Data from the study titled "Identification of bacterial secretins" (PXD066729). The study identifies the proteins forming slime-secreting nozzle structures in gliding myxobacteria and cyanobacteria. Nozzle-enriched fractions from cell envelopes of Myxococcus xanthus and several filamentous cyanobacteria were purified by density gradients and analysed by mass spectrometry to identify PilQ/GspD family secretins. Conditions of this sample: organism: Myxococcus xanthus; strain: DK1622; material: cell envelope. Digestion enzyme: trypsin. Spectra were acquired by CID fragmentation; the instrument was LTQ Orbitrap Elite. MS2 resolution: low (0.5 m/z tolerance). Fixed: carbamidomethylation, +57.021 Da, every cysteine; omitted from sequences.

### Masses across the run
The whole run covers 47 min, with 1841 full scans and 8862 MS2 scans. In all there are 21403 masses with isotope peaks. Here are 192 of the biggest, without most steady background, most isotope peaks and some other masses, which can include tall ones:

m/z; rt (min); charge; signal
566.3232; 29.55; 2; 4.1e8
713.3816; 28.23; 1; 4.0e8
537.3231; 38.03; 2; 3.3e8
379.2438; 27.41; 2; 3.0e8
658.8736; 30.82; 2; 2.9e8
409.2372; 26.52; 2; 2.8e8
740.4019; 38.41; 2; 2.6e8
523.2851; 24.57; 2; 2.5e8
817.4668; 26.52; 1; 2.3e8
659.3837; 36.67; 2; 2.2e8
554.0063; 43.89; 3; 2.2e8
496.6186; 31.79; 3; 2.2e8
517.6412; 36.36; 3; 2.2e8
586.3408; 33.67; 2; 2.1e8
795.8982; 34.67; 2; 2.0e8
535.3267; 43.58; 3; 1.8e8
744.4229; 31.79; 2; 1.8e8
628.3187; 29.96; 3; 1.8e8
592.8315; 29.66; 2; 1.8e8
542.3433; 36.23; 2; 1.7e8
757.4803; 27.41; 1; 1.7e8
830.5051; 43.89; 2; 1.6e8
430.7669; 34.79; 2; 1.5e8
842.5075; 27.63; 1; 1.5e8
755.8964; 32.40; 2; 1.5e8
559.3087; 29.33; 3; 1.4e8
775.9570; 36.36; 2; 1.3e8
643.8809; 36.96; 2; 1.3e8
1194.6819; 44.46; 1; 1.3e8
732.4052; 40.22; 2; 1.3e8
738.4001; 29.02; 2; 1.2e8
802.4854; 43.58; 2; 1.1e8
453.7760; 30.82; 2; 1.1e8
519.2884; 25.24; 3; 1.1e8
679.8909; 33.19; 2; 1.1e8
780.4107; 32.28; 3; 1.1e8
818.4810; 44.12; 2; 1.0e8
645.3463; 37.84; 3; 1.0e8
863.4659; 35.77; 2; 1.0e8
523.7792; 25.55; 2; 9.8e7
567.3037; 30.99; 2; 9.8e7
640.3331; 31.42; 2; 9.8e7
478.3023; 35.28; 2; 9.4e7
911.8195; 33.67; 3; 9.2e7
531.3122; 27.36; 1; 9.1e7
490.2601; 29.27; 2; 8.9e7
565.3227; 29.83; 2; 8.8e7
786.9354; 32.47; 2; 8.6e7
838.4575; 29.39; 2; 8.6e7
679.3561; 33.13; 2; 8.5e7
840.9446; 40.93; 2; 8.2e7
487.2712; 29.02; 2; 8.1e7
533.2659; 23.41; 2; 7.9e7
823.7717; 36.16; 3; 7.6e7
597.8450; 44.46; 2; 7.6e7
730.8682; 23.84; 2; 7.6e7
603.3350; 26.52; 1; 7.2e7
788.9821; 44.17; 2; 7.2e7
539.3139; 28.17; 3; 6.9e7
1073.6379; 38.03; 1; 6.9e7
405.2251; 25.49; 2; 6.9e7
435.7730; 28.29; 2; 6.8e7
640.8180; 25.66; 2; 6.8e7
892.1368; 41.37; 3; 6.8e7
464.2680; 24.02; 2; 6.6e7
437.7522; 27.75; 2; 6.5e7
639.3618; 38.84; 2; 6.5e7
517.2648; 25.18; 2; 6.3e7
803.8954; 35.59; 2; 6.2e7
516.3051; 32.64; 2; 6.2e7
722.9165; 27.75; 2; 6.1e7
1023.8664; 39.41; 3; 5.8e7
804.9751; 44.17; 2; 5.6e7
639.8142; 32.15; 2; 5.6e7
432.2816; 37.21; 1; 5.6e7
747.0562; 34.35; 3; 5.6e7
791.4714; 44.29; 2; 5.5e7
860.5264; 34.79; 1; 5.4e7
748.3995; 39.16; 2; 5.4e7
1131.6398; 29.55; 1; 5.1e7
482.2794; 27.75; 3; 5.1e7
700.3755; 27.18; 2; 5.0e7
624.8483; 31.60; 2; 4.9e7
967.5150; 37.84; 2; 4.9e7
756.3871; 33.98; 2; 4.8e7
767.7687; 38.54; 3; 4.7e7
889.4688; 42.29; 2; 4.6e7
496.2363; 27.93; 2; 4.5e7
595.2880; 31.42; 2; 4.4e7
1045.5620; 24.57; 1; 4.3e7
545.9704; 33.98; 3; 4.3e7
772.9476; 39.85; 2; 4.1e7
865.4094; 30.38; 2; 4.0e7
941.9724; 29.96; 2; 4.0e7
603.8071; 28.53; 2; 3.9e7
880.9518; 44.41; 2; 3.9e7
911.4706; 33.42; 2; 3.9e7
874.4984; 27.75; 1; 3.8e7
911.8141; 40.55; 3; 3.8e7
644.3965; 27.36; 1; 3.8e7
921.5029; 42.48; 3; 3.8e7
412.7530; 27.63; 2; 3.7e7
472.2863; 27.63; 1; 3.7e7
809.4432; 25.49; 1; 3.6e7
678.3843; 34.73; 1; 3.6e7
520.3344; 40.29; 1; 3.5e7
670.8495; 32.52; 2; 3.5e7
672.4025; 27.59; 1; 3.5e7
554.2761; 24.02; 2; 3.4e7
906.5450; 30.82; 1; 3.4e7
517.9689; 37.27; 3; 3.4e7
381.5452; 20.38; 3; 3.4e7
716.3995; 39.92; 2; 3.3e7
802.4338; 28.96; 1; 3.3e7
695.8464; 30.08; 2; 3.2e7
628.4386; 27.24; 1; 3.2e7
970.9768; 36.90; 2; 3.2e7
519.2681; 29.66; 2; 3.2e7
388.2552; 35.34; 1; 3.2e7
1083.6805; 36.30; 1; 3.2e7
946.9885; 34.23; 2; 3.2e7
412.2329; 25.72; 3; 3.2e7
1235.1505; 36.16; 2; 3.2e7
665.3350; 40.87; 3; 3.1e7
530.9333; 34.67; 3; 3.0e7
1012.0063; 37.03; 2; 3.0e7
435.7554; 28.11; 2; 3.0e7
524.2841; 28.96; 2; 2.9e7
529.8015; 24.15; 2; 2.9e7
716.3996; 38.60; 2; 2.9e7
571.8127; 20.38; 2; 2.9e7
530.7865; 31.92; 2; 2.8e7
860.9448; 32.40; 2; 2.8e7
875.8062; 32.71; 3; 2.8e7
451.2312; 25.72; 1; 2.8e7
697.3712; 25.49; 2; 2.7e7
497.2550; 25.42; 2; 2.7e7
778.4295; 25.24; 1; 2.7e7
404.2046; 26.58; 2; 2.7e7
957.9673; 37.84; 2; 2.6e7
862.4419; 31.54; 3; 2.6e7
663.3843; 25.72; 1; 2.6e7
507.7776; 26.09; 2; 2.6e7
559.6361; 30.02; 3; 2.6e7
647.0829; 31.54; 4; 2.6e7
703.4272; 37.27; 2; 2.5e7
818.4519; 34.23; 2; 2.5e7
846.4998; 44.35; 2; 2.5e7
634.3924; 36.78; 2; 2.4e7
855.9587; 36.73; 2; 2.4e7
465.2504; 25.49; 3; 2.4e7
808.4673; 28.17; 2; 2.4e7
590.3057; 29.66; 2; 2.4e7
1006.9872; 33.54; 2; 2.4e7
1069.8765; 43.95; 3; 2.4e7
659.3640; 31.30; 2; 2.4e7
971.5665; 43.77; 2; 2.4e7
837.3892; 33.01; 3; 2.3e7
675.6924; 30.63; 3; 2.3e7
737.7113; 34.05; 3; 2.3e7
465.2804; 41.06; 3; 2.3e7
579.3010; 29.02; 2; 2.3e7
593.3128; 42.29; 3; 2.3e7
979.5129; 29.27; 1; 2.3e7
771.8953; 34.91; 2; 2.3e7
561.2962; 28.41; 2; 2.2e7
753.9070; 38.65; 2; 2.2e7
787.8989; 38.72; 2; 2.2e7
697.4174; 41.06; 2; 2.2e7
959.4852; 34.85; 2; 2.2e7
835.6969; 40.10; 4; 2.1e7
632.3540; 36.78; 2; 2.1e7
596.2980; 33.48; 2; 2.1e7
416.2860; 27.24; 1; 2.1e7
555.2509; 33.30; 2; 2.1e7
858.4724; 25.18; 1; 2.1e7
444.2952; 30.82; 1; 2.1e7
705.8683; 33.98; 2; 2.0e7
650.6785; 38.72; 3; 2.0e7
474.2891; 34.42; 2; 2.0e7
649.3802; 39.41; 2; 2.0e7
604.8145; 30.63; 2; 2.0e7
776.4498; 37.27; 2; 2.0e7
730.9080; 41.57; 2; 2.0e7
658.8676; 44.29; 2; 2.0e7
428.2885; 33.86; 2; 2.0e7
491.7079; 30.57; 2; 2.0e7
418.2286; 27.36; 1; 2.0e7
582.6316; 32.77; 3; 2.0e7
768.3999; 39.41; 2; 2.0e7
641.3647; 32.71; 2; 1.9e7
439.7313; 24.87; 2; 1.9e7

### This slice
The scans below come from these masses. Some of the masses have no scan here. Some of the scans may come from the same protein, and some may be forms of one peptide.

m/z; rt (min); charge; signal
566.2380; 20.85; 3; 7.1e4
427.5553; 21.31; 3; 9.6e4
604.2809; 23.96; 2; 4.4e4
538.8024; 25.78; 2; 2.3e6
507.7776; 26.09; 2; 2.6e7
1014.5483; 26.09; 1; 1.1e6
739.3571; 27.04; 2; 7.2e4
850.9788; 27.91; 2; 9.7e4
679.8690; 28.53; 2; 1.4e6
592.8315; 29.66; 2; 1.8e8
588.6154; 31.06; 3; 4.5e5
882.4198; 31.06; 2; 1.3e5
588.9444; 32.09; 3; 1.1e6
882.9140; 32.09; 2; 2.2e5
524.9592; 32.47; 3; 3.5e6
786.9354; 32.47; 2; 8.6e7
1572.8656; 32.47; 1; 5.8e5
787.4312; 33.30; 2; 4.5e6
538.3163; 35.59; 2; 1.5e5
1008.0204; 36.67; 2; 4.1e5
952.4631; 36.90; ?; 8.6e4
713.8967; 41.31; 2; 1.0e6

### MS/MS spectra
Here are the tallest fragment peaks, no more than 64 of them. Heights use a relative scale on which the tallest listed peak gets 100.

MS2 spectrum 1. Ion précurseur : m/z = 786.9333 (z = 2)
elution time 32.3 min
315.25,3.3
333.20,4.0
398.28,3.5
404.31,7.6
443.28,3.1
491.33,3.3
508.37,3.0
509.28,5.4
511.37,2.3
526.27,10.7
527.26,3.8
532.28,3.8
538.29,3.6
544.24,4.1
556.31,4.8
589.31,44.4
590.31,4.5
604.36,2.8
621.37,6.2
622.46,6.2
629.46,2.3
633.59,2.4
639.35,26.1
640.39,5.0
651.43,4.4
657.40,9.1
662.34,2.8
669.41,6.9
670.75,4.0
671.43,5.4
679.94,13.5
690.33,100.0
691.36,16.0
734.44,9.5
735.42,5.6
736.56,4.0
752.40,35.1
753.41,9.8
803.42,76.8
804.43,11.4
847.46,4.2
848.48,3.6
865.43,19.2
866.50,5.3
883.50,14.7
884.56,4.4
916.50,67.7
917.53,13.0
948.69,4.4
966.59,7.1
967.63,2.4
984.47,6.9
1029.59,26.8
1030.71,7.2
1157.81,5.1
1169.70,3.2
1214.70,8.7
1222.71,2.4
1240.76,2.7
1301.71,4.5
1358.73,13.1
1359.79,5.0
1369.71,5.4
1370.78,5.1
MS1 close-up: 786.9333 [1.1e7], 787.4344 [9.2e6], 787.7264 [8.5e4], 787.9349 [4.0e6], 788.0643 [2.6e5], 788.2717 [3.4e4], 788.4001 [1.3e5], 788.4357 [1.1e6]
Putative peptide: TLGSGQLLITGQAEGK (prob. 0.99)
Annotated peaks: {"315.25": "y3-H2O", "333.20": "y3", "398.28": "b5-H2O", "404.31": "y4", "526.27": "b6-H2O", "532.28": "y5", "544.24": "b6", "589.31": "y6", "590.31": "y6 isotope", "639.35": "b7-H2O", "651.43": "y13^2+", "657.40": "b7", "679.94": "y14^2+", "690.33": "y7", "691.36": "y7 isotope", "752.40": "b8-H2O", "803.42": "y8", "804.43": "y8 isotope", "865.43": "b9-H2O", "883.50": "b9", "884.56": "b9 isotope", "916.50": "y9", "917.53": "y9 isotope", "966.59": "b10-H2O", "984.47": "b10", "1029.59": "y10", "1030.71": "y10 isotope", "1169.70": "b12", "1214.70": "y12", "1222.71": "b13-H2O", "1240.76": "b13", "1301.71": "y13", "1358.73": "y14", "1359.79": "y14 isotope", "1369.71": "b14", "1370.78": "b14 isotope"}

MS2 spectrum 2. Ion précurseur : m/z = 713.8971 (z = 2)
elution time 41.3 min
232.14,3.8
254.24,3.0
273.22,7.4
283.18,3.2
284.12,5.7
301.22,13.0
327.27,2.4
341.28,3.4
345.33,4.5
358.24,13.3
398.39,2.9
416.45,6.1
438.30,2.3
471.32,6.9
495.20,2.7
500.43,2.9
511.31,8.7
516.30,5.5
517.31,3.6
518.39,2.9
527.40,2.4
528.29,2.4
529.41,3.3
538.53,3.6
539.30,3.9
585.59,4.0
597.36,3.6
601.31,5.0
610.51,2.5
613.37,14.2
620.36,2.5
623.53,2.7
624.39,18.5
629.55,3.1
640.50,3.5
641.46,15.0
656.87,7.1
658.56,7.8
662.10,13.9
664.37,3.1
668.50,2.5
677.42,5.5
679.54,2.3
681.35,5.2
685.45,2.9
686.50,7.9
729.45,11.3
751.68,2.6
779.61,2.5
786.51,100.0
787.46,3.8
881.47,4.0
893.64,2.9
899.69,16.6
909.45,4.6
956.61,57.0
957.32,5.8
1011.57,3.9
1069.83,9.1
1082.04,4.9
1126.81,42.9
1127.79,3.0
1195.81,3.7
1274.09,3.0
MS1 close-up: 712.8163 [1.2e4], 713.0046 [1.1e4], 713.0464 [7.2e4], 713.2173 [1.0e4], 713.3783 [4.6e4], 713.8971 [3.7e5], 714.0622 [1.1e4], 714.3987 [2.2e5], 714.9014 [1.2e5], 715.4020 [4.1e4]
Putative peptide: NWGLGIGAELALGR (prob. 0.99)
Annotated peaks: {"232.14": "y2", "273.22": "a2", "283.18": "b2-H2O", "284.12": "b2-NH3", "301.22": "b2", "327.27": "y3-H2O", "341.28": "b3-NH3", "345.33": "y3", "358.24": "b3", "398.39": "y4-H2O", "416.45": "y4", "471.32": "b4", "500.43": "a5", "511.31": "b5-NH3", "528.29": "b5", "529.41": "y5", "613.37": "a6", "623.53": "b6-H2O", "624.39": "b6-NH3", "640.50": "y6-H2O", "641.46": "b6", "658.56": "y6", "681.35": "b7-NH3", "729.45": "y7", "786.51": "y8", "787.46": "y8 isotope", "881.47": "b9-NH3", "899.69": "y9", "956.61": "y10", "1011.57": "b10", "1069.83": "y11", "1126.81": "y12", "1127.79": "y12 isotope", "1195.81": "b12"}

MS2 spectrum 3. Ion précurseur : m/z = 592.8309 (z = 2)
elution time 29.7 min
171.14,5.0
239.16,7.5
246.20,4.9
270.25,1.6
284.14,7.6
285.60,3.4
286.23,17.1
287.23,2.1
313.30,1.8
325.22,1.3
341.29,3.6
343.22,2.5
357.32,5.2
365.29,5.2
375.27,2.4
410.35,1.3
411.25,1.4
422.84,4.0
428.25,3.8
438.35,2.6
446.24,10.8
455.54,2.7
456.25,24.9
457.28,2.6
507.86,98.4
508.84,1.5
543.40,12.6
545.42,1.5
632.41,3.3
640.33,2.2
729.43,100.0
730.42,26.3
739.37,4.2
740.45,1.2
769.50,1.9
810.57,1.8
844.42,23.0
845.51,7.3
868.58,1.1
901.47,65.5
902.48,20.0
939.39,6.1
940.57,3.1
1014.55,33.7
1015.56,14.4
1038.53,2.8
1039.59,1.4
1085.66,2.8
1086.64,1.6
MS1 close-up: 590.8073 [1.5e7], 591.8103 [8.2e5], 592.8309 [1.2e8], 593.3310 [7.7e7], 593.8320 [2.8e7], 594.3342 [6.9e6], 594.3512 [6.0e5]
Putative peptide: VALGDPSVAEVK (prob. 0.99)
Annotated peaks: {"171.14": "b2", "246.20": "y2", "284.14": "b3", "341.29": "b4", "365.29": "y7^2+", "375.27": "y3", "422.84": "y8^2+", "438.35": "b5-H2O", "446.24": "y4", "456.25": "b5", "457.28": "b5 isotope", "507.86": "y10^2+", "543.40": "y11^2+", "545.42": "y5", "632.41": "y6", "640.33": "b7", "729.43": "y7", "730.42": "y7 isotope", "739.37": "b8", "740.45": "b8 isotope", "844.42": "y8", "845.51": "y8 isotope", "901.47": "y9", "902.48": "y9 isotope", "939.39": "b10", "940.57": "b10 isotope", "1014.55": "y10", "1015.56": "y10 isotope", "1038.53": "b11", "1039.59": "b11 isotope", "1085.66": "y11", "1086.64": "y11 isotope"}

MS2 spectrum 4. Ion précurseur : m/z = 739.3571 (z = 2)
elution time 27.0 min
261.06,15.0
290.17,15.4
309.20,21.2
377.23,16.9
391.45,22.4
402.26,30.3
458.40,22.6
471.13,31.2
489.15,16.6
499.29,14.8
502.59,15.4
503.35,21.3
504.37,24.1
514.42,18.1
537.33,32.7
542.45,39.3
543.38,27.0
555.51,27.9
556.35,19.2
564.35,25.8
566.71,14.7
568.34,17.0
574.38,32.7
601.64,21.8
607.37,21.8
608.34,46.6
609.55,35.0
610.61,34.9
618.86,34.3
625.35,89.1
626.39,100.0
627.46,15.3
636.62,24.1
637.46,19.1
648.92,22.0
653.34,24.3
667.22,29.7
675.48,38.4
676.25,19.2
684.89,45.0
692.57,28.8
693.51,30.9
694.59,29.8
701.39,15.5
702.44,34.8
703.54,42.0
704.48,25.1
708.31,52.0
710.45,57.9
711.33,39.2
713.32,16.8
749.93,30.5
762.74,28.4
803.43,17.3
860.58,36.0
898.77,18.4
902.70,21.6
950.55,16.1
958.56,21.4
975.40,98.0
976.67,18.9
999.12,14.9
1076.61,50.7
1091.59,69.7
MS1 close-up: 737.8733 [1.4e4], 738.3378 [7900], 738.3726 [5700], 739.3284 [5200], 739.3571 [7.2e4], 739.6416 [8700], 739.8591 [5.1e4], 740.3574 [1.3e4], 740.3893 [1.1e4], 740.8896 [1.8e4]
Putative peptide: AGLCTN[Deamidated]GTQATNLR (prob. 0.98)
Annotated peaks: {"402.26": "y3 or b4", "503.35": "y4 or b5", "574.38": "y5", "618.86": "y11^2+", "675.48": "b7 or y12^2+", "702.44": "y6", "803.43": "y7", "860.58": "y8", "958.56": "y9-NH3 or b10-NH3", "975.40": "y9 or b10", "1076.61": "y10"}

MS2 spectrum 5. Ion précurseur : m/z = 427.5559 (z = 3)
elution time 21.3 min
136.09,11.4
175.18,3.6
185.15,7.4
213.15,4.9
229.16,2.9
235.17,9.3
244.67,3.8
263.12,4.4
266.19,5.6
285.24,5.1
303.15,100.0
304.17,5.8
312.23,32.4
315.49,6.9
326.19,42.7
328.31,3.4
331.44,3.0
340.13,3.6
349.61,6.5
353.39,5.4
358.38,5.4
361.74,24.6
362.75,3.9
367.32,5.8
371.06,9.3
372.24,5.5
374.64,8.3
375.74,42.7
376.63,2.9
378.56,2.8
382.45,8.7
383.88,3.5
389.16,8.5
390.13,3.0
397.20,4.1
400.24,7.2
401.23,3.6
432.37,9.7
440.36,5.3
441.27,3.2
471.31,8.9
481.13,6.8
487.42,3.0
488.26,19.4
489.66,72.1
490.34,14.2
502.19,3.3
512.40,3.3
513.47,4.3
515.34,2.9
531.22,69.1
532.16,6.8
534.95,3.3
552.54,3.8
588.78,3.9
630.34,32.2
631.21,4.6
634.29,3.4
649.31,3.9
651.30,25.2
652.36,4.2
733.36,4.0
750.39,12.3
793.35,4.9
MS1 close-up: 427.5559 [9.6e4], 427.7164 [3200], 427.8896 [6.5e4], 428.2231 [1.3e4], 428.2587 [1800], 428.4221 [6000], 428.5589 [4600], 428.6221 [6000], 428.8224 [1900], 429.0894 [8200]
Putative peptide: NHHVYVLDQR (prob. 0.99)
Annotated peaks: {"136.09": "immonium Y", "175.18": "y1", "235.17": "b2-NH3", "303.15": "y2", "326.19": "b5^2+", "371.06": "b3-H2O", "375.74": "b6^2+", "389.16": "b3", "390.13": "b3 isotope", "397.20": "y6^2+", "432.37": "b7^2+", "488.26": "b4", "489.66": "b8^2+", "515.34": "y8^2+", "531.22": "y4", "532.16": "y4 isotope", "630.34": "y5", "631.21": "y5 isotope", "651.30": "b5", "652.36": "b5 isotope", "750.39": "b6", "793.35": "y6"}

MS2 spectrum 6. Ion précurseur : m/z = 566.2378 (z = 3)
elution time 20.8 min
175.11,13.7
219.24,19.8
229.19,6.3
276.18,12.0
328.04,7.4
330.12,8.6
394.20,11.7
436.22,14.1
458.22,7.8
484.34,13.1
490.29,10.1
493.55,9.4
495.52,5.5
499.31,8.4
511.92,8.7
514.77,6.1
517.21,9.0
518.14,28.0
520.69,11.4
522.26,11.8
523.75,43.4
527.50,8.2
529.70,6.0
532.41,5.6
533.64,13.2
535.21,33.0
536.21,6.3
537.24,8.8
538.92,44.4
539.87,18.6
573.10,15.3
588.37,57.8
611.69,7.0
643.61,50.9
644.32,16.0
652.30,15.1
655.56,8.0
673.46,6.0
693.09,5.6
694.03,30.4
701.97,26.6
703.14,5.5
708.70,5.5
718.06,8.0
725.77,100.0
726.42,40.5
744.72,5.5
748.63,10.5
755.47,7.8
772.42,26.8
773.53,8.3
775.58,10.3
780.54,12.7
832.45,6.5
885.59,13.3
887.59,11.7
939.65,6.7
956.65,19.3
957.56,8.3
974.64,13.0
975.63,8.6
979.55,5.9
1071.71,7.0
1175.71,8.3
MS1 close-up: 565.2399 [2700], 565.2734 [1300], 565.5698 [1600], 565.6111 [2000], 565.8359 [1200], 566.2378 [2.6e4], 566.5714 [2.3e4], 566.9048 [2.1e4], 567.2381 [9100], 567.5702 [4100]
Putative peptide: MVM[Dioxidation]QPVM[Oxidation]CVHCEK (prob. 0.50); or M[Dioxidation]VMQPVM[Oxidation]CVHCEK (prob. 0.35)
Annotated peaks (best match): {"276.18": "y2", "394.20": "b3", "436.22": "y3", "490.29": "y7^2+", "522.26": "b4", "573.10": "y4", "588.37": "y9^2+", "652.30": "y10^2+", "832.45": "y6", "979.55": "y7", "1175.71": "y9"}

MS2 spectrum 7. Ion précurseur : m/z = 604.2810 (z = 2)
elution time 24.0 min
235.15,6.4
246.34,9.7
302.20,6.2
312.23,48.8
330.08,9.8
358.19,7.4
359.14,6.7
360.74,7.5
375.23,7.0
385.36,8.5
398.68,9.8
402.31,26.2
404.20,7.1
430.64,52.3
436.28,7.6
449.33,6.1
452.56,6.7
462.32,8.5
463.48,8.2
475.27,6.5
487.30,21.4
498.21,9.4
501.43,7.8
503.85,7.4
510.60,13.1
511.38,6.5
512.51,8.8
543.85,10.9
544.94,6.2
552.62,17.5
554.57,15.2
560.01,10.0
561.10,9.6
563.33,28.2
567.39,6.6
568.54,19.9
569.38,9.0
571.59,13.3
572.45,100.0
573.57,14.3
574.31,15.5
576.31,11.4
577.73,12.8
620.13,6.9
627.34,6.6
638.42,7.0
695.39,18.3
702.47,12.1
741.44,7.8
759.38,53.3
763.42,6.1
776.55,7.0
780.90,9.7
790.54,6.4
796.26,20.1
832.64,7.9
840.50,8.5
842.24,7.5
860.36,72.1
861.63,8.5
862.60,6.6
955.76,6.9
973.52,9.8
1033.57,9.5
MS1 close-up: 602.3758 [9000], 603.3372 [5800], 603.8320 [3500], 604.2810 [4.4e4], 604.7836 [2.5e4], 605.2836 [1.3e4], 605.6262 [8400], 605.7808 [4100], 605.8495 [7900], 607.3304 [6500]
Putative peptide: FSITGGM[Oxidation]ADHR (prob. 0.99)
Annotated peaks: {"235.15": "b2", "312.23": "y2", "430.64": "y8^2+", "449.33": "b4", "487.30": "y9^2+", "498.21": "y4", "563.33": "b6", "627.34": "y5-H2O", "702.47": "y6", "741.44": "y7-H2O", "759.38": "y7", "763.42": "b8-H2O", "860.36": "y8", "973.52": "y9", "1033.57": "b10"}

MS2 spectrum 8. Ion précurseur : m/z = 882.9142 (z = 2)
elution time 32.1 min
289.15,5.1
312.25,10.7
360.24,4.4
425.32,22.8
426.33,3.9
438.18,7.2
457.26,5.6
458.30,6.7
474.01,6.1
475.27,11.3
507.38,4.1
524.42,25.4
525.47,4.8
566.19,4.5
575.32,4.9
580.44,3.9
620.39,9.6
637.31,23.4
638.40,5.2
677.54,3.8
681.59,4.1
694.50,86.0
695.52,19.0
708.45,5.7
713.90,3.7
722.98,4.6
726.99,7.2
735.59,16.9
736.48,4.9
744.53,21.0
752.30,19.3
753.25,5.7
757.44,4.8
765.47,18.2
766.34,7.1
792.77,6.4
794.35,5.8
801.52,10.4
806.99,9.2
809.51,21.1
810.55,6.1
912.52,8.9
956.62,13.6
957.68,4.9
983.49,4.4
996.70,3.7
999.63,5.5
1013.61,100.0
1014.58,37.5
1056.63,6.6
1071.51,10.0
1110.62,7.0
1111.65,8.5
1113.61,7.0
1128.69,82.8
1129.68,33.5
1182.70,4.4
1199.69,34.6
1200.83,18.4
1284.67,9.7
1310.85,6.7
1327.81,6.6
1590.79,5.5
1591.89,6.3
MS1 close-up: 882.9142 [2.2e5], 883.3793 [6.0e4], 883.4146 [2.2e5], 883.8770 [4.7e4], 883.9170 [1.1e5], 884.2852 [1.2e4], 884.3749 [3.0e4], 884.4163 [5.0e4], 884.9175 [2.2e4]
Putative peptide: YNCQAN[Deamidated]GFDGIVLHR (prob. 0.99)
Annotated peaks: {"312.25": "y2", "425.32": "y3", "426.33": "y3 isotope", "438.18": "b3", "524.42": "y4", "525.47": "y4 isotope", "566.19": "b4", "620.39": "b5-NH3 or y5-NH3", "637.31": "b5", "638.40": "b5 isotope", "677.54": "y6-NH3", "694.50": "y6", "695.52": "y6 isotope", "735.59": "y13-H2O^2+", "744.53": "y13^2+", "752.30": "b6", "753.25": "b6 isotope", "801.52": "y14^2+", "809.51": "y7", "810.55": "y7 isotope", "956.62": "y8", "957.68": "y8 isotope", "1013.61": "y9", "1014.58": "y9 isotope", "1071.51": "b9", "1110.62": "y10-H2O", "1111.65": "y10-NH3", "1128.69": "y10", "1129.68": "y10 isotope", "1182.70": "y11-NH3", "1199.69": "y11", "1200.83": "y11 isotope", "1327.81": "y12", "1590.79": "b14", "1591.89": "b14 isotope"}

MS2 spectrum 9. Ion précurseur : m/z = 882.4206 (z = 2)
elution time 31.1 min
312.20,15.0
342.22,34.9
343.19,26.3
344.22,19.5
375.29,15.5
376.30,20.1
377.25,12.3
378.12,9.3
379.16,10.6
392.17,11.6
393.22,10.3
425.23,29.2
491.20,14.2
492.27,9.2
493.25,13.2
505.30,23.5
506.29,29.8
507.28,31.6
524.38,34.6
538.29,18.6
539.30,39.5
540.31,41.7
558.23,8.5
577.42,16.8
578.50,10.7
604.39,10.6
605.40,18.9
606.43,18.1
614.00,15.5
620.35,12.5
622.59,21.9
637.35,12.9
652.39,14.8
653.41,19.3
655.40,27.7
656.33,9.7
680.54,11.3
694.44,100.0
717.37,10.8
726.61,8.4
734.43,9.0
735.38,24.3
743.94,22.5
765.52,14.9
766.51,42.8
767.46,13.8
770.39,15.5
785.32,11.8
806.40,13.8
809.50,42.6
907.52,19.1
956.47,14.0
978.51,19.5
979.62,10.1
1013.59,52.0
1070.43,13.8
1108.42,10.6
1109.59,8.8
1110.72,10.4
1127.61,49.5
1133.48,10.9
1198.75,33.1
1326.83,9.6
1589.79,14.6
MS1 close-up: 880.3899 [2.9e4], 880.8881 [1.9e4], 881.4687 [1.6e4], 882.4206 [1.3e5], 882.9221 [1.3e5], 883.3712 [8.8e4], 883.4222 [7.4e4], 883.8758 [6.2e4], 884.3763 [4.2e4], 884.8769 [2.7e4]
Against scan 8, the neutral mass is about 0.99 Da lighter. Recurring here: scan 8's y2, y3, y4, y6, y7, y8 and y9.
Putative peptide: YNCQANGFDGIVLHR (prob. 0.99)
Annotated peaks: {"312.20": "y2", "425.23": "y3", "506.29": "y4-H2O", "507.28": "y9^2+", "524.38": "y4", "538.29": "a4", "620.35": "b5-NH3 or y5-NH3", "637.35": "b5 or y5", "694.44": "y6", "743.94": "y13^2+", "809.50": "y7", "956.47": "y8", "1013.59": "y9", "1070.43": "b9", "1127.61": "y10", "1198.75": "y11", "1326.83": "y12", "1589.79": "b14"}

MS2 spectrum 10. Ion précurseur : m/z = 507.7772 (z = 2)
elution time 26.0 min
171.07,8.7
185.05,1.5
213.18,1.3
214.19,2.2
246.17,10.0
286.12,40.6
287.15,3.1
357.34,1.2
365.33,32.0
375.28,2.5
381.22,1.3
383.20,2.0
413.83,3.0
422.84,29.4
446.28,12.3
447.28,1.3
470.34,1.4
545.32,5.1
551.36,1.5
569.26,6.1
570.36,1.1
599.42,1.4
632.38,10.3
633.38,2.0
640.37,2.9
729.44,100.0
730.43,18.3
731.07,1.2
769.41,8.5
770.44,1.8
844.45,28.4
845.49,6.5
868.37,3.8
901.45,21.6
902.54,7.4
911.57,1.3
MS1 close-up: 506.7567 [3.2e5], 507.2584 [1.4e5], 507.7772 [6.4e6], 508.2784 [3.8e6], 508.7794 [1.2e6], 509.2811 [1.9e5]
Relative to scan 3, this peptide measures about 170.11 Da lighter. Recurring here: scan 3's y4, y5, y6, y7, y7^2+, y8, y8^2+ and y9. Shifted by that mass: that scan's b4 to 171.07 (b2 here), b5 to 286.12 (b3 here), b8 to 569.26 (b6 here), b10 to 769.41 (b8 here), b11 to 868.37 (b9 here).
Putative peptide: LGDPSVAEVK (prob. 0.99)
Annotated peaks: {"171.07": "b2", "246.17": "y2", "286.12": "b3", "365.33": "y7^2+", "375.28": "y3", "383.20": "b4", "413.83": "y8-H2O^2+", "422.84": "y8^2+", "446.28": "y4", "447.28": "y4 isotope", "545.32": "y5", "569.26": "b6", "570.36": "b6 isotope", "632.38": "y6", "633.38": "y6 isotope", "640.37": "b7", "729.44": "y7", "730.43": "y7 isotope", "769.41": "b8", "770.44": "b8 isotope", "844.45": "y8", "845.49": "y8 isotope", "868.37": "b9", "901.45": "y9", "902.54": "y9 isotope"}

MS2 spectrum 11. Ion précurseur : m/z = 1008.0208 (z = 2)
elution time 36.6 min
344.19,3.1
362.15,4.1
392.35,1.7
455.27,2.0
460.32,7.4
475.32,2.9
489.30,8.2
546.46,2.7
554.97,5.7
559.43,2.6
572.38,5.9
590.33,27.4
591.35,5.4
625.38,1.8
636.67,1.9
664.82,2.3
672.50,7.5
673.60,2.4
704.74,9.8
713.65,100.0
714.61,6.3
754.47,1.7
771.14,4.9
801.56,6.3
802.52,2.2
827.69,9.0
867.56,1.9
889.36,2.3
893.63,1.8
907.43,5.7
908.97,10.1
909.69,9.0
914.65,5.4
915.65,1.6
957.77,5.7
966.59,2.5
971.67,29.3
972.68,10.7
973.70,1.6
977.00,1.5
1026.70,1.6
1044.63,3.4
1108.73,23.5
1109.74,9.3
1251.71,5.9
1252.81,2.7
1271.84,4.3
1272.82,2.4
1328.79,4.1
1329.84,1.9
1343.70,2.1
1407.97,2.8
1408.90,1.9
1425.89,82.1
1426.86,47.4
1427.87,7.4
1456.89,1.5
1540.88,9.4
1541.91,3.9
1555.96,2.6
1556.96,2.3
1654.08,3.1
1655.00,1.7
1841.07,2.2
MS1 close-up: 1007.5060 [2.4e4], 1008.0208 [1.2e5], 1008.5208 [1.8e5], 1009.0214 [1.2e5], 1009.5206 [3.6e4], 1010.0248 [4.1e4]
Putative peptide: TPYLDPGYHGLELVAVDR (prob. 0.99)
Annotated peaks: {"344.19": "b3-H2O", "362.15": "b3", "460.32": "y4", "475.32": "b4", "554.97": "y10^2+", "559.43": "y5", "572.38": "b5-H2O", "590.33": "b5", "591.35": "b5 isotope", "672.50": "y6", "673.60": "y6 isotope", "704.74": "y13-H2O^2+", "713.65": "y13^2+", "771.14": "y14^2+", "801.56": "y7", "802.52": "y7 isotope", "827.69": "y15^2+", "889.36": "b8-H2O", "907.43": "b8", "908.97": "y16^2+", "914.65": "y8", "915.65": "y8 isotope", "957.77": "y17^2+", "971.67": "y9", "972.68": "y9 isotope", "1044.63": "b9", "1108.73": "y10", "1109.74": "y10 isotope", "1271.84": "y11", "1272.82": "y11 isotope", "1328.79": "y12", "1329.84": "y12 isotope", "1343.70": "b12", "1407.97": "y13-H2O", "1425.89": "y13", "1426.86": "y13 isotope", "1456.89": "b13", "1540.88": "y14", "1541.91": "y14 isotope", "1555.96": "b14", "1556.96": "b14 isotope", "1654.08": "y15", "1655.00": "y15 isotope", "1841.07": "b17"}

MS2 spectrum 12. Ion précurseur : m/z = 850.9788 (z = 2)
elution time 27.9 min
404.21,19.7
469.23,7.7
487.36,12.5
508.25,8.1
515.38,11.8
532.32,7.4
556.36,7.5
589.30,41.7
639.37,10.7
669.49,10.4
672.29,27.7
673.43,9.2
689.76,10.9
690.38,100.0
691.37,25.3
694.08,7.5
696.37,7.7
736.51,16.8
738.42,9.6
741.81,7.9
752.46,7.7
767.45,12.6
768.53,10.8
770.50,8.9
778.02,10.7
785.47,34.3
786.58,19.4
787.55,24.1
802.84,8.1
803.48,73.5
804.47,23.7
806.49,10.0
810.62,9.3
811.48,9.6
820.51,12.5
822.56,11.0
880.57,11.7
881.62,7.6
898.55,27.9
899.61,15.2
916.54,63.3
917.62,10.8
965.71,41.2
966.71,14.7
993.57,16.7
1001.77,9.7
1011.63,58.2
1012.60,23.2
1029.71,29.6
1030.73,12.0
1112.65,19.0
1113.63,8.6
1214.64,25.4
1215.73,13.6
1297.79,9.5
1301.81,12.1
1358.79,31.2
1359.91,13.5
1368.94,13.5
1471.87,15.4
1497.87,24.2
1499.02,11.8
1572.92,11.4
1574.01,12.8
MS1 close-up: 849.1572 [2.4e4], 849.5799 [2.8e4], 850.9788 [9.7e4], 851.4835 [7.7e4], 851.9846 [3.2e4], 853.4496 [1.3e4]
Against scan 1, the neutral mass is about 128.09 Da heavier. The peaks in common include scan 1's y6, y7, y8, y9, y10, y12, y13 and y14. Moved by the same mass: scan 1's b6 to 672.29 (b7 here), b7 to 785.47 (b8 here), b9 to 1011.63 (b10 here), b10 to 1112.65 (b11 here), b12 to 1297.79 (b13 here).
Putative peptide: KTLGSGQLLITGQAEGK (prob. 0.99)
Annotated peaks: {"404.21": "y4", "469.23": "b5-H2O", "487.36": "b5", "532.32": "y5", "589.30": "y6", "672.29": "b7", "673.43": "b7 isotope", "690.38": "y7", "691.37": "y7 isotope", "736.51": "y15^2+", "767.45": "b8-H2O", "778.02": "b16^2+ or y16-H2O^2+", "785.47": "b8", "786.58": "b8 isotope", "803.48": "y8", "804.47": "y8 isotope", "880.57": "b9-H2O", "898.55": "b9", "899.61": "b9 isotope", "916.54": "y9", "917.62": "y9 isotope", "993.57": "b10-H2O", "1011.63": "b10", "1029.71": "y10", "1030.73": "y10 isotope", "1112.65": "b11", "1113.63": "b11 isotope", "1214.64": "y12", "1215.73": "y12 isotope", "1297.79": "b13", "1301.81": "y13", "1358.79": "y14", "1359.91": "y14 isotope", "1368.94": "b14", "1471.87": "y15", "1497.87": "b15", "1499.02": "b15 isotope", "1572.92": "y16", "1574.01": "y16 isotope"}

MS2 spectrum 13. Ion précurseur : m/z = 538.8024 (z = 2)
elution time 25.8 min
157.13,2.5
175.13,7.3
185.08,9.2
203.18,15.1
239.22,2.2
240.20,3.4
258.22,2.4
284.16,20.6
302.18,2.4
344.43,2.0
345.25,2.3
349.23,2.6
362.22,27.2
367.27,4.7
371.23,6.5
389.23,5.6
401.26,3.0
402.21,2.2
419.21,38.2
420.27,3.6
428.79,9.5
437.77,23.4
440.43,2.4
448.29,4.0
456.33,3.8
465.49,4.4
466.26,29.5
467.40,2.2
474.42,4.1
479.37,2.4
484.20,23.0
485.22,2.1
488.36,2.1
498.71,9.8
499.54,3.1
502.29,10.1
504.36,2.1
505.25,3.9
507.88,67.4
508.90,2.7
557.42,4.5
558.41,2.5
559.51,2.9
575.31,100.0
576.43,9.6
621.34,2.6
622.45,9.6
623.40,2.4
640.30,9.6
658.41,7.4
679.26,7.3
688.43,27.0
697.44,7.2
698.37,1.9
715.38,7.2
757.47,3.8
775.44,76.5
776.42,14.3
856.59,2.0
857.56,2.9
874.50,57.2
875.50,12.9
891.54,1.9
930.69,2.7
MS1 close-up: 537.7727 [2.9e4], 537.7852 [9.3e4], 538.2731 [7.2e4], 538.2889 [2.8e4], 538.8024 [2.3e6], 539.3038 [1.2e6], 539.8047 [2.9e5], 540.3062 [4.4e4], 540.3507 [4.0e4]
Putative peptide: TTVSLGVGSQK (prob. 0.99)
Annotated peaks: {"175.13": "a2", "185.08": "b2-H2O", "203.18": "b2", "258.22": "y2-NH3", "284.16": "b3-H2O", "302.18": "b3", "362.22": "y3", "371.23": "b4-H2O", "389.23": "b4", "401.26": "y4-H2O", "419.21": "y4", "420.27": "y4 isotope", "428.79": "y9-H2O^2+", "437.77": "y9^2+", "484.20": "b5-H2O", "485.22": "b5-H2O isotope", "488.36": "y10^2+", "502.29": "b5", "575.31": "y6", "576.43": "y6 isotope", "640.30": "b7-H2O", "658.41": "b7", "688.43": "y7", "697.44": "b8-H2O", "715.38": "b8", "757.47": "y8-H2O", "775.44": "y8", "776.42": "y8 isotope", "856.59": "y9-H2O", "857.56": "y9-NH3", "874.50": "y9", "875.50": "y9 isotope"}

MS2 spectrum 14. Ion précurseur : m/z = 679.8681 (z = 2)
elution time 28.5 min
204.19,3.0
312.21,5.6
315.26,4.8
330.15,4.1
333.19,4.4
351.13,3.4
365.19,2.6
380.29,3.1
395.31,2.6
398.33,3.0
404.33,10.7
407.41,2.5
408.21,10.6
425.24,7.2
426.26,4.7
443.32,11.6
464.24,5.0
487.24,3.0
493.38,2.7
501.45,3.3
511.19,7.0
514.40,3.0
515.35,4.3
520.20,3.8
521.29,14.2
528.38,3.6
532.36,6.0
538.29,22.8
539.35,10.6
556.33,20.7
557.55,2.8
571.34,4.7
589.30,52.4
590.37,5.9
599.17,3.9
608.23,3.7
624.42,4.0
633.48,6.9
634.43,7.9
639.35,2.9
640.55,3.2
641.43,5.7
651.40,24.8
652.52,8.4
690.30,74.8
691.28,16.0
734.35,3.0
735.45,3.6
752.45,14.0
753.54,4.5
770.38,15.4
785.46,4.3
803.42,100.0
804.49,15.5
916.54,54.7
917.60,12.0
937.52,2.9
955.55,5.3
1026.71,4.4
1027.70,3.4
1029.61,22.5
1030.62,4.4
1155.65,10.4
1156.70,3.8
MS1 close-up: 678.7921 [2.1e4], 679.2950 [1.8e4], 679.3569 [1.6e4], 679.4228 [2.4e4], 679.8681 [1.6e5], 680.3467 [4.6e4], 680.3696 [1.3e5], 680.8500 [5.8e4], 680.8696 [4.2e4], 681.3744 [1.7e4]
Compared with scan 1, this peptide measures about 214.13 Da lighter. Shared peaks include scan 1's y3, y4, y5, y6, y7, y8, y9 and y10. Shifted by that mass: that scan's b6 to 330.15 (b4 here), b7 to 443.32 (b5 here), b10 to 770.38 (b8 here), b12 to 955.55 (b10 here), b13 to 1026.71 (b11 here).
Putative peptide: GSGQLLITGQAEGK (prob. 0.99)
Annotated peaks: {"204.19": "y2", "312.21": "b4-H2O", "315.26": "y3-H2O", "330.15": "b4", "333.19": "y3", "404.33": "y4", "425.24": "b5-H2O", "443.32": "b5", "528.38": "a6", "532.36": "y5", "538.29": "b6-H2O", "556.33": "b6", "571.34": "y6-H2O", "589.30": "y6", "590.37": "y6 isotope", "641.43": "a7", "651.40": "b7-H2O or y13^2+", "690.30": "y7", "691.28": "y7 isotope", "752.45": "b8-H2O", "770.38": "b8", "785.46": "y8-H2O", "803.42": "y8", "804.49": "y8 isotope", "916.54": "y9", "917.60": "y9 isotope", "937.52": "b10-H2O", "955.55": "b10", "1026.71": "b11", "1027.70": "b11 isotope", "1029.61": "y10", "1030.62": "y10 isotope", "1155.65": "b12", "1156.70": "b12 isotope"}

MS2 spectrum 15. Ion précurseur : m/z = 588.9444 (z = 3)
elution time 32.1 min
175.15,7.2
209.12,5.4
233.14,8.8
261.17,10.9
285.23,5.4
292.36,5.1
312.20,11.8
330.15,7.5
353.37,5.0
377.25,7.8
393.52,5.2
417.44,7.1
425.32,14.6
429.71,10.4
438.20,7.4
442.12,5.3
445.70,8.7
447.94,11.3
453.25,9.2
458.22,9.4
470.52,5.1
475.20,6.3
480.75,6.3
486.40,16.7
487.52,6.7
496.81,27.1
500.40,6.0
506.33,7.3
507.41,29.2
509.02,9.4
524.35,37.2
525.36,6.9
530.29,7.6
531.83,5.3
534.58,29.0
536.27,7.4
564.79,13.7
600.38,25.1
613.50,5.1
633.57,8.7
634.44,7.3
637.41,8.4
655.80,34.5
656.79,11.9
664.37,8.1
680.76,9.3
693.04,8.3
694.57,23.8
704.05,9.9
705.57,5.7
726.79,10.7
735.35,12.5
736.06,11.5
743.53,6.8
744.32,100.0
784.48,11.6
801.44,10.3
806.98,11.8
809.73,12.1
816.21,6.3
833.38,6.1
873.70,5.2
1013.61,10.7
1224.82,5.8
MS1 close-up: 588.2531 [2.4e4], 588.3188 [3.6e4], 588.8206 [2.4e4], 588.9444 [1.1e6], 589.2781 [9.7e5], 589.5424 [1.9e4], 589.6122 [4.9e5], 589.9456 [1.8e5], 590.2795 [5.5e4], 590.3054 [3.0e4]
Same neutral mass as scan 8, in a different charge state and at about the same time. Shared peaks include scan 8's b3, y2, y3, y4, y6, y9, y13^2+ and y14^2+.
Putative peptide: YNCQAN[Deamidated]GFDGIVLHR (prob. 0.98)
Annotated peaks: {"175.15": "y1", "261.17": "b2-NH3", "312.20": "y2", "425.32": "y3", "438.20": "b3", "496.81": "y13^3+", "506.33": "y4-H2O", "507.41": "y9^2+ or y4-NH3", "524.35": "y4", "525.36": "y4 isotope", "536.27": "b9^2+", "564.79": "b10^2+ or y10^2+", "600.38": "y11^2+", "637.41": "y5", "655.80": "y12-H2O^2+ or y12-NH3^2+", "664.37": "y12^2+", "694.57": "y6", "735.35": "y13-H2O^2+ or b6-NH3", "744.32": "y13^2+", "801.44": "y14^2+", "1013.61": "y9"}

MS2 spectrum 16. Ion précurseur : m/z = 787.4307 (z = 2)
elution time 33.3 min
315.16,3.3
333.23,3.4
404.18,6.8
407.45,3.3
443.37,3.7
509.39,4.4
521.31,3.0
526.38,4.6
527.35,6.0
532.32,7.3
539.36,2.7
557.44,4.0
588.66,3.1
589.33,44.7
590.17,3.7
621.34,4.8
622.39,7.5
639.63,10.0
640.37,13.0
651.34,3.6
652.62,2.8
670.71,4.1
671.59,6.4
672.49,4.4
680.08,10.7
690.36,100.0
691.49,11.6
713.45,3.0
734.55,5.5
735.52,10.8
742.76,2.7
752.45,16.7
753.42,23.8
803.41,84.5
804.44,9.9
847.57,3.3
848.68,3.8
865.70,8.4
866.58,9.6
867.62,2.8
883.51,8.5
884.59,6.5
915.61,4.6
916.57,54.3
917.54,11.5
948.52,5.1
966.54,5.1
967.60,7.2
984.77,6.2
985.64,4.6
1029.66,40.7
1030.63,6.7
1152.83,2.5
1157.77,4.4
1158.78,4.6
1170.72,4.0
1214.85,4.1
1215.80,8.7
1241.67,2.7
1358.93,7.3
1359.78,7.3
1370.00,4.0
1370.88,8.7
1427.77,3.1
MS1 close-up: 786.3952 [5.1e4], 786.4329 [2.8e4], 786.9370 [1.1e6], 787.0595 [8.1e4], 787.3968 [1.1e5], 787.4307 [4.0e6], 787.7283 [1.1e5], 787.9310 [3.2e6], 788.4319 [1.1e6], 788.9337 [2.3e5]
Putative peptide: TLGSGQLLITGQAEGK isolated at M+1 (prob. 0.75); or TLGSGQ[Deamidated]LLITGQAEGK (prob. 0.10)
Annotated peaks (best match): {"315.16": "y3-H2O", "333.23": "y3", "404.18": "y4", "526.38": "b6-H2O", "527.35": "b6-NH3", "532.32": "y5", "589.33": "y6", "590.17": "y6 isotope", "640.37": "b7-NH3", "651.34": "y13^2+", "680.08": "y14^2+", "690.36": "y7", "691.49": "y7 isotope", "752.45": "b8-H2O", "753.42": "b8-NH3", "803.41": "y8", "804.44": "y8 isotope", "866.58": "b9-NH3", "867.62": "b9-NH3 isotope", "883.51": "b9", "916.57": "y9", "917.54": "y9 isotope", "966.54": "b10-H2O", "967.60": "b10-NH3", "1029.66": "y10", "1030.63": "y10 isotope", "1157.77": "y11", "1214.85": "y12"}

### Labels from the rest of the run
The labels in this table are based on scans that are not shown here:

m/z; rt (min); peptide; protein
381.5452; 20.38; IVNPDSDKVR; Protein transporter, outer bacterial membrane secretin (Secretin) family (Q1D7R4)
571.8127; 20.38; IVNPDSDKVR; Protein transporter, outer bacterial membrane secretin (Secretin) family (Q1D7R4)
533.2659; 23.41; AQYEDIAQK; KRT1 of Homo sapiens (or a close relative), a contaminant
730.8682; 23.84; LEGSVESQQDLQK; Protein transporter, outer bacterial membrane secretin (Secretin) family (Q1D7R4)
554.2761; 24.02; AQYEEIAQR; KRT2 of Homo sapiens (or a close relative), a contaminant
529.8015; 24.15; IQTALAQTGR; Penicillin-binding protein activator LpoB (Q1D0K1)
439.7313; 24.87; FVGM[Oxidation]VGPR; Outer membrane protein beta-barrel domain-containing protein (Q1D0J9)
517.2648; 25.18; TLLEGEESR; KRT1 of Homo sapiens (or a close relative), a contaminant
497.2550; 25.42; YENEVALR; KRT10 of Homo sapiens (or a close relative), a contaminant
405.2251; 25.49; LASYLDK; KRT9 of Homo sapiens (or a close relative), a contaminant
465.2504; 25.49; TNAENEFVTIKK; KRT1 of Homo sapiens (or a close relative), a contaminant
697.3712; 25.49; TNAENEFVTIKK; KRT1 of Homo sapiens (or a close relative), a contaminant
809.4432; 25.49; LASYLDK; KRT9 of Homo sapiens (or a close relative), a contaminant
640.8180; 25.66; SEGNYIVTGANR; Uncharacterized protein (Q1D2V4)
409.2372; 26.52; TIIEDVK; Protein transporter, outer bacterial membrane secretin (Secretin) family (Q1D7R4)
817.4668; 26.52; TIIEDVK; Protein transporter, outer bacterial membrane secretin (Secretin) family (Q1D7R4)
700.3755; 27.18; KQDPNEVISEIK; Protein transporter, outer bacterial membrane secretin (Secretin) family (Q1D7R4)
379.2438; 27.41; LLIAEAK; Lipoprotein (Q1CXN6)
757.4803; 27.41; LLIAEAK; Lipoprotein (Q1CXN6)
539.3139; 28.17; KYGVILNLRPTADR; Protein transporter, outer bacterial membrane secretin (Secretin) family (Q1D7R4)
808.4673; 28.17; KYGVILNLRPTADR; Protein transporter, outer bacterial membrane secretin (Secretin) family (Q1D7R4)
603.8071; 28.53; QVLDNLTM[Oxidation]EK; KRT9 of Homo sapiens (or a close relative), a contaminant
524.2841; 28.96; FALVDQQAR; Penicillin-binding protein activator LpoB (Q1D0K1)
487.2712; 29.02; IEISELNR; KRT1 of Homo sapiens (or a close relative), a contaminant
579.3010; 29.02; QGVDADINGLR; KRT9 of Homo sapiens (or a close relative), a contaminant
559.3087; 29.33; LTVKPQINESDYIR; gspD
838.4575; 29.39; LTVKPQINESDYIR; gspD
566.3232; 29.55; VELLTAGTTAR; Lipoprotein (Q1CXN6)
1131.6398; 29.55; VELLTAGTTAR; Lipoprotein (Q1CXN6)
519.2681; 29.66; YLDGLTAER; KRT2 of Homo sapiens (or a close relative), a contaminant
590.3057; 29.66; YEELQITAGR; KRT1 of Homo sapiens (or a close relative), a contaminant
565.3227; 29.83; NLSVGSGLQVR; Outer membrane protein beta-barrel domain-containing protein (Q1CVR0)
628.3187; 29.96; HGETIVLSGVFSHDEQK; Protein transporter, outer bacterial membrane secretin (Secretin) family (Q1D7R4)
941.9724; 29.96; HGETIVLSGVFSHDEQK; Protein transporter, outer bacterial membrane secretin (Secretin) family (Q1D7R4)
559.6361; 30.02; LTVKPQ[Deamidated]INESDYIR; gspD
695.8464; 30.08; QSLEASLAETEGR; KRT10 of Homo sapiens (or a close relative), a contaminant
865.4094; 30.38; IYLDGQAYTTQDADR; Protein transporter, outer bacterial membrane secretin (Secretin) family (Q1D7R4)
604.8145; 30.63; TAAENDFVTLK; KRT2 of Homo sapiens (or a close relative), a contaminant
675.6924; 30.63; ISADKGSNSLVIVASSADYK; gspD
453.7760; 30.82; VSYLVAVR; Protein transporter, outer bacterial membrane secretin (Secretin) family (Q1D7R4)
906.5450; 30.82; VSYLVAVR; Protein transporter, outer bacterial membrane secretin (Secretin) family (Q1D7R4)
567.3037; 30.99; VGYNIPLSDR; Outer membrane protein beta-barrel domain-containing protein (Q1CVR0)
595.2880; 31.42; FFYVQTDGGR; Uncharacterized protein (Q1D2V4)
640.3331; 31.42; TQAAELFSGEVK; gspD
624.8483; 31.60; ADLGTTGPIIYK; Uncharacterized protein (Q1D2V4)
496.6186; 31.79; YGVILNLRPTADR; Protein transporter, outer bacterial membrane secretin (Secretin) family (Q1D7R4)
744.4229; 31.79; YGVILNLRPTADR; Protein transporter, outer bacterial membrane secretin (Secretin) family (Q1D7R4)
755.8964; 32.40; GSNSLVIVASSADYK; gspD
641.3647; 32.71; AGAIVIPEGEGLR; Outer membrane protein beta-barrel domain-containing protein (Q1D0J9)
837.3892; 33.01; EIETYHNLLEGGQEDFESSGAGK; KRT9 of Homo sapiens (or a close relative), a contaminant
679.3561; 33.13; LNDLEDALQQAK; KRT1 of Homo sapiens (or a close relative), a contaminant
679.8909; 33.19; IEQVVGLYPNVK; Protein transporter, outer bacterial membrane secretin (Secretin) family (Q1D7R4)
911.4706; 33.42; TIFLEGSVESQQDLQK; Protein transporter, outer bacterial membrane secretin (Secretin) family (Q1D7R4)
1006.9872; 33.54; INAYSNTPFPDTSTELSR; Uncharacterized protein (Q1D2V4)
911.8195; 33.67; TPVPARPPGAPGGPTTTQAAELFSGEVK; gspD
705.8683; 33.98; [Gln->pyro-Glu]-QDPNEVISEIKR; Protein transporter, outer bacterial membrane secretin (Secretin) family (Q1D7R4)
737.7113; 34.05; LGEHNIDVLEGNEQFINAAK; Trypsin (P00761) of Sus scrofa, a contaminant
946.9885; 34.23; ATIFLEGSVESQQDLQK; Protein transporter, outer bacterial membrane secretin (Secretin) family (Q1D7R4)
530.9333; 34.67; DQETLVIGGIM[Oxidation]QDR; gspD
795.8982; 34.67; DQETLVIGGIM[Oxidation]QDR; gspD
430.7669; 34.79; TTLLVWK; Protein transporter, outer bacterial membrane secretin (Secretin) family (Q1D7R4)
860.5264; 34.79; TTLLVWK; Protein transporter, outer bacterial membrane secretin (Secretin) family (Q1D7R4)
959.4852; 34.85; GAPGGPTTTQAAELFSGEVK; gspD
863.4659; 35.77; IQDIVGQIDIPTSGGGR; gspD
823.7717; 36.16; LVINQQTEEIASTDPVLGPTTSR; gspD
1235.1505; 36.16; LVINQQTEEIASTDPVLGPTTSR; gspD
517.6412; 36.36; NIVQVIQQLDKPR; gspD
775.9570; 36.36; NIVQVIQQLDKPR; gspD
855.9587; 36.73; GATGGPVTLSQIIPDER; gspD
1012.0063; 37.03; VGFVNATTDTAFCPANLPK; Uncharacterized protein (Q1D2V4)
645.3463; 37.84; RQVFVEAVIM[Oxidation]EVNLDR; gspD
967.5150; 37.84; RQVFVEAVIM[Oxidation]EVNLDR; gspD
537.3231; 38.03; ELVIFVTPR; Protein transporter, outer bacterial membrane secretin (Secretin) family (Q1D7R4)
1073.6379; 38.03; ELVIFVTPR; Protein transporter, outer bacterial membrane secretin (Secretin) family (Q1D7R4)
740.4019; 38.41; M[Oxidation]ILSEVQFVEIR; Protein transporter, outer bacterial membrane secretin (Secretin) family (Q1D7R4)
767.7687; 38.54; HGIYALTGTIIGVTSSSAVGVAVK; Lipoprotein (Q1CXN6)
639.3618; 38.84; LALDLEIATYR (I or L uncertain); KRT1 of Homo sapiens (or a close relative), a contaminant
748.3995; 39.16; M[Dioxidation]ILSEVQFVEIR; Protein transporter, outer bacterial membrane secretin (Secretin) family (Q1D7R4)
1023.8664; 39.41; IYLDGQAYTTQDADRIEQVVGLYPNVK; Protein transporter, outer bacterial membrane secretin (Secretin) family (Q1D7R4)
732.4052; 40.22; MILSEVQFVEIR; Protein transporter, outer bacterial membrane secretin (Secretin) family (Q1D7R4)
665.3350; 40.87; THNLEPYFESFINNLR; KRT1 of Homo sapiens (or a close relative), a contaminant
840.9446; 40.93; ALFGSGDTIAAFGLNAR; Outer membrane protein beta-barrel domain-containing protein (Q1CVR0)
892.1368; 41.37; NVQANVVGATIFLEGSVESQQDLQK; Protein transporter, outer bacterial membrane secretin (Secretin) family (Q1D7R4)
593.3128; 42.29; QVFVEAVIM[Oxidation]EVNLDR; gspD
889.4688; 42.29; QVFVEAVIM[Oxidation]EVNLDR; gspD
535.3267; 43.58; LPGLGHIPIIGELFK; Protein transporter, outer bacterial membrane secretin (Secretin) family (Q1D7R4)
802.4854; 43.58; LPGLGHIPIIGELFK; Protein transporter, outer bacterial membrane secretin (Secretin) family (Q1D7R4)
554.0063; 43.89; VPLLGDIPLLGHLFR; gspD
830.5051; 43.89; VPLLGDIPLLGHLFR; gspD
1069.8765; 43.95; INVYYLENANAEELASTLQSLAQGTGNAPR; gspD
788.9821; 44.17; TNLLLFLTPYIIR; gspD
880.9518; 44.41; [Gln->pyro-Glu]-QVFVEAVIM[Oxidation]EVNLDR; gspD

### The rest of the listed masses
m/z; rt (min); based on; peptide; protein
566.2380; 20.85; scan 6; MVM[Dioxidation]QPVM[Oxidation]CVHCEK (site uncertain); Molybdopterin oxidoreductase, iron-sulfur binding subunit (Q1CZF9)
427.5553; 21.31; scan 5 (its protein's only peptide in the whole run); NHHVYVLDQR; Hydrolase, alpha/beta fold family (Q1DFU0) (rests on one peptide)
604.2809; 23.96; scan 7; FSITGGM[Oxidation]ADHR; Molybdopterin oxidoreductase, iron-sulfur binding subunit (Q1CZF9)
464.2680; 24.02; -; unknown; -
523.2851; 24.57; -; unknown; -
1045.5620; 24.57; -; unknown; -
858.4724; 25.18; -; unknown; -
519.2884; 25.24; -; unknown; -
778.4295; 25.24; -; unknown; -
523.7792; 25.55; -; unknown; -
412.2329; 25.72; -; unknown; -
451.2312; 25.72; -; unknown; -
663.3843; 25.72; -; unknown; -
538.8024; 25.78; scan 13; TTVSLGVGSQK; Protein transporter, outer bacterial membrane secretin (Secretin) family (Q1D7R4)
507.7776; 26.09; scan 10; LGDPSVAEVK; Protein transporter, outer bacterial membrane secretin (Secretin) family (Q1D7R4)
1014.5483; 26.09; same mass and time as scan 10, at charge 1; LGDPSVAEVK; Protein transporter, outer bacterial membrane secretin (Secretin) family (Q1D7R4)
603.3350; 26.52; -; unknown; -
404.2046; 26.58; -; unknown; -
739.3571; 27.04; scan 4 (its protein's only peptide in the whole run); AGLCTN[Deamidated]GTQATNLR; Lipoprotein (Q1DDN6) (rests on one peptide)
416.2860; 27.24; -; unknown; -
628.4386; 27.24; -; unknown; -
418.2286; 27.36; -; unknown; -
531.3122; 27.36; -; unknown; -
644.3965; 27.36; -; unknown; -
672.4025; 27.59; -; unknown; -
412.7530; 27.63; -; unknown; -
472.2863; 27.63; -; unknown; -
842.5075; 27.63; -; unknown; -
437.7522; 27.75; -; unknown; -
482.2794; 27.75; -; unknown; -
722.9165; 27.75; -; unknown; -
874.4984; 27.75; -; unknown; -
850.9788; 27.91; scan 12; KTLGSGQLLITGQAEGK; Protein transporter, outer bacterial membrane secretin (Secretin) family (Q1D7R4)
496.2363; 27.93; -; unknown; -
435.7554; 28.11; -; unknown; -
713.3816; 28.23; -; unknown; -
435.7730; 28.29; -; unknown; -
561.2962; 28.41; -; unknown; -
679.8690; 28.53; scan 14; GSGQLLITGQAEGK; Protein transporter, outer bacterial membrane secretin (Secretin) family (Q1D7R4)
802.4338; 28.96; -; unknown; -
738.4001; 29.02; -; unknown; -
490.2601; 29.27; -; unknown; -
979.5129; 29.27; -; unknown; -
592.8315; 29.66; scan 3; VALGDPSVAEVK; Protein transporter, outer bacterial membrane secretin (Secretin) family (Q1D7R4)
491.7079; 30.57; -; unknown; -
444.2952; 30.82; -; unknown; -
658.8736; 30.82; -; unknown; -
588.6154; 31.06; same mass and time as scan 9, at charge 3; YNCQANGFDGIVLHR; Ig-like domain-containing protein (Q1D0D4)
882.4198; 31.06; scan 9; YNCQANGFDGIVLHR; Ig-like domain-containing protein (Q1D0D4)
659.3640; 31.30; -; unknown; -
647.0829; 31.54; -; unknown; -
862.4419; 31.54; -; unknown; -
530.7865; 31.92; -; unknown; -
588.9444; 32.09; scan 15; YNCQAN[Deamidated]GFDGIVLHR; Ig-like domain-containing protein (Q1D0D4)
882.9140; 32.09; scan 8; YNCQAN[Deamidated]GFDGIVLHR; Ig-like domain-containing protein (Q1D0D4)
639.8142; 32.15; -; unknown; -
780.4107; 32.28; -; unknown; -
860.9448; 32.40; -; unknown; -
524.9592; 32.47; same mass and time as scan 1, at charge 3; TLGSGQLLITGQAEGK; Protein transporter, outer bacterial membrane secretin (Secretin) family (Q1D7R4)
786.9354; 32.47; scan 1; TLGSGQLLITGQAEGK; Protein transporter, outer bacterial membrane secretin (Secretin) family (Q1D7R4)
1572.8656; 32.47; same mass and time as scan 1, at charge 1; TLGSGQLLITGQAEGK; Protein transporter, outer bacterial membrane secretin (Secretin) family (Q1D7R4)
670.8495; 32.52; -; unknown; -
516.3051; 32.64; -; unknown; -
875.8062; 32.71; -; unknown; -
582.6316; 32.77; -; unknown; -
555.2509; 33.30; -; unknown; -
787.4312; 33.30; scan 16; TLGSGQLLITGQAEGK isolated at M+1 (uncertain); Protein transporter, outer bacterial membrane secretin (Secretin) family (Q1D7R4)
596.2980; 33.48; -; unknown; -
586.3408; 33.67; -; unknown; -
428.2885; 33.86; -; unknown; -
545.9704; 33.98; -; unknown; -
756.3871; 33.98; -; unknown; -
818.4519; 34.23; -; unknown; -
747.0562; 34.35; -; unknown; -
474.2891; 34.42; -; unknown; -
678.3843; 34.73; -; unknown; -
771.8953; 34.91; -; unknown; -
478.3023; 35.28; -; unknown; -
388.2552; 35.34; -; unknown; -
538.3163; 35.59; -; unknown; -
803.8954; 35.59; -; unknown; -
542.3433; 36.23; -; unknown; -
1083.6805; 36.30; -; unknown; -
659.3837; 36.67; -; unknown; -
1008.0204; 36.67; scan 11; TPYLDPGYHGLELVAVDR; Ig-like domain-containing protein (Q1D0D4)
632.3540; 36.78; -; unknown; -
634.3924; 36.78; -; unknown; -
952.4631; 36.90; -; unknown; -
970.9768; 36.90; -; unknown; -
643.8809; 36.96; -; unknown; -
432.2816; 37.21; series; likely a PEG-type polymer or detergent, in a series with steps of C2H4O; -
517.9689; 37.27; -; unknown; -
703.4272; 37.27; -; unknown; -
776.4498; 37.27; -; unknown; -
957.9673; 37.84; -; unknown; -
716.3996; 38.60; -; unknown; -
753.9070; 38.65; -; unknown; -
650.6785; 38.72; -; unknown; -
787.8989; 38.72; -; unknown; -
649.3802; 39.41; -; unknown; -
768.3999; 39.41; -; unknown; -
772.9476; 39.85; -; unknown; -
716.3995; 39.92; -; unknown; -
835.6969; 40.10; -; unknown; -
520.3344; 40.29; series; likely a PEG-type polymer or detergent, in a series with steps of C2H4O; -
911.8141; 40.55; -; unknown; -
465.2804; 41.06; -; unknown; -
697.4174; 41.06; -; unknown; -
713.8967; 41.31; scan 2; NWGLGIGAELALGR; Outer membrane protein beta-barrel domain-containing protein (Q1DDT8)
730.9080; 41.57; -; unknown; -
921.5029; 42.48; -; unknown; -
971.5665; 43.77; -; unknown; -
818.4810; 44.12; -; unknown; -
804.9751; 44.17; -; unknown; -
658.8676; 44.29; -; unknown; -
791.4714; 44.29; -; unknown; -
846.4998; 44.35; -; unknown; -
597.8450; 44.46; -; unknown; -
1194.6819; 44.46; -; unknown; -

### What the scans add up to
- Scans 1, 3, 10, 12, 13, 14 and 16: 6 peptides of Protein transporter, outer bacterial membrane secretin (Secretin) family (MXAN_3106, Q1D7R4, Myxococcus xanthus). These scans cover residues 29-39 and 49-76 of its 482 residues.
- Scans 6 and 7: 2 peptides of Molybdopterin oxidoreductase, iron-sulfur binding subunit (MXAN_6079, Q1CZF9, Myxococcus xanthus). These scans cover residues 331-341 and 877-889 of its 1064 residues.
- Scans 8, 9, 11 and 15: 2 peptides of Ig-like domain-containing protein (MXAN_5752, Q1D0D4, Myxococcus xanthus). These scans cover residues 71-85 and 184-201 of its 344 residues.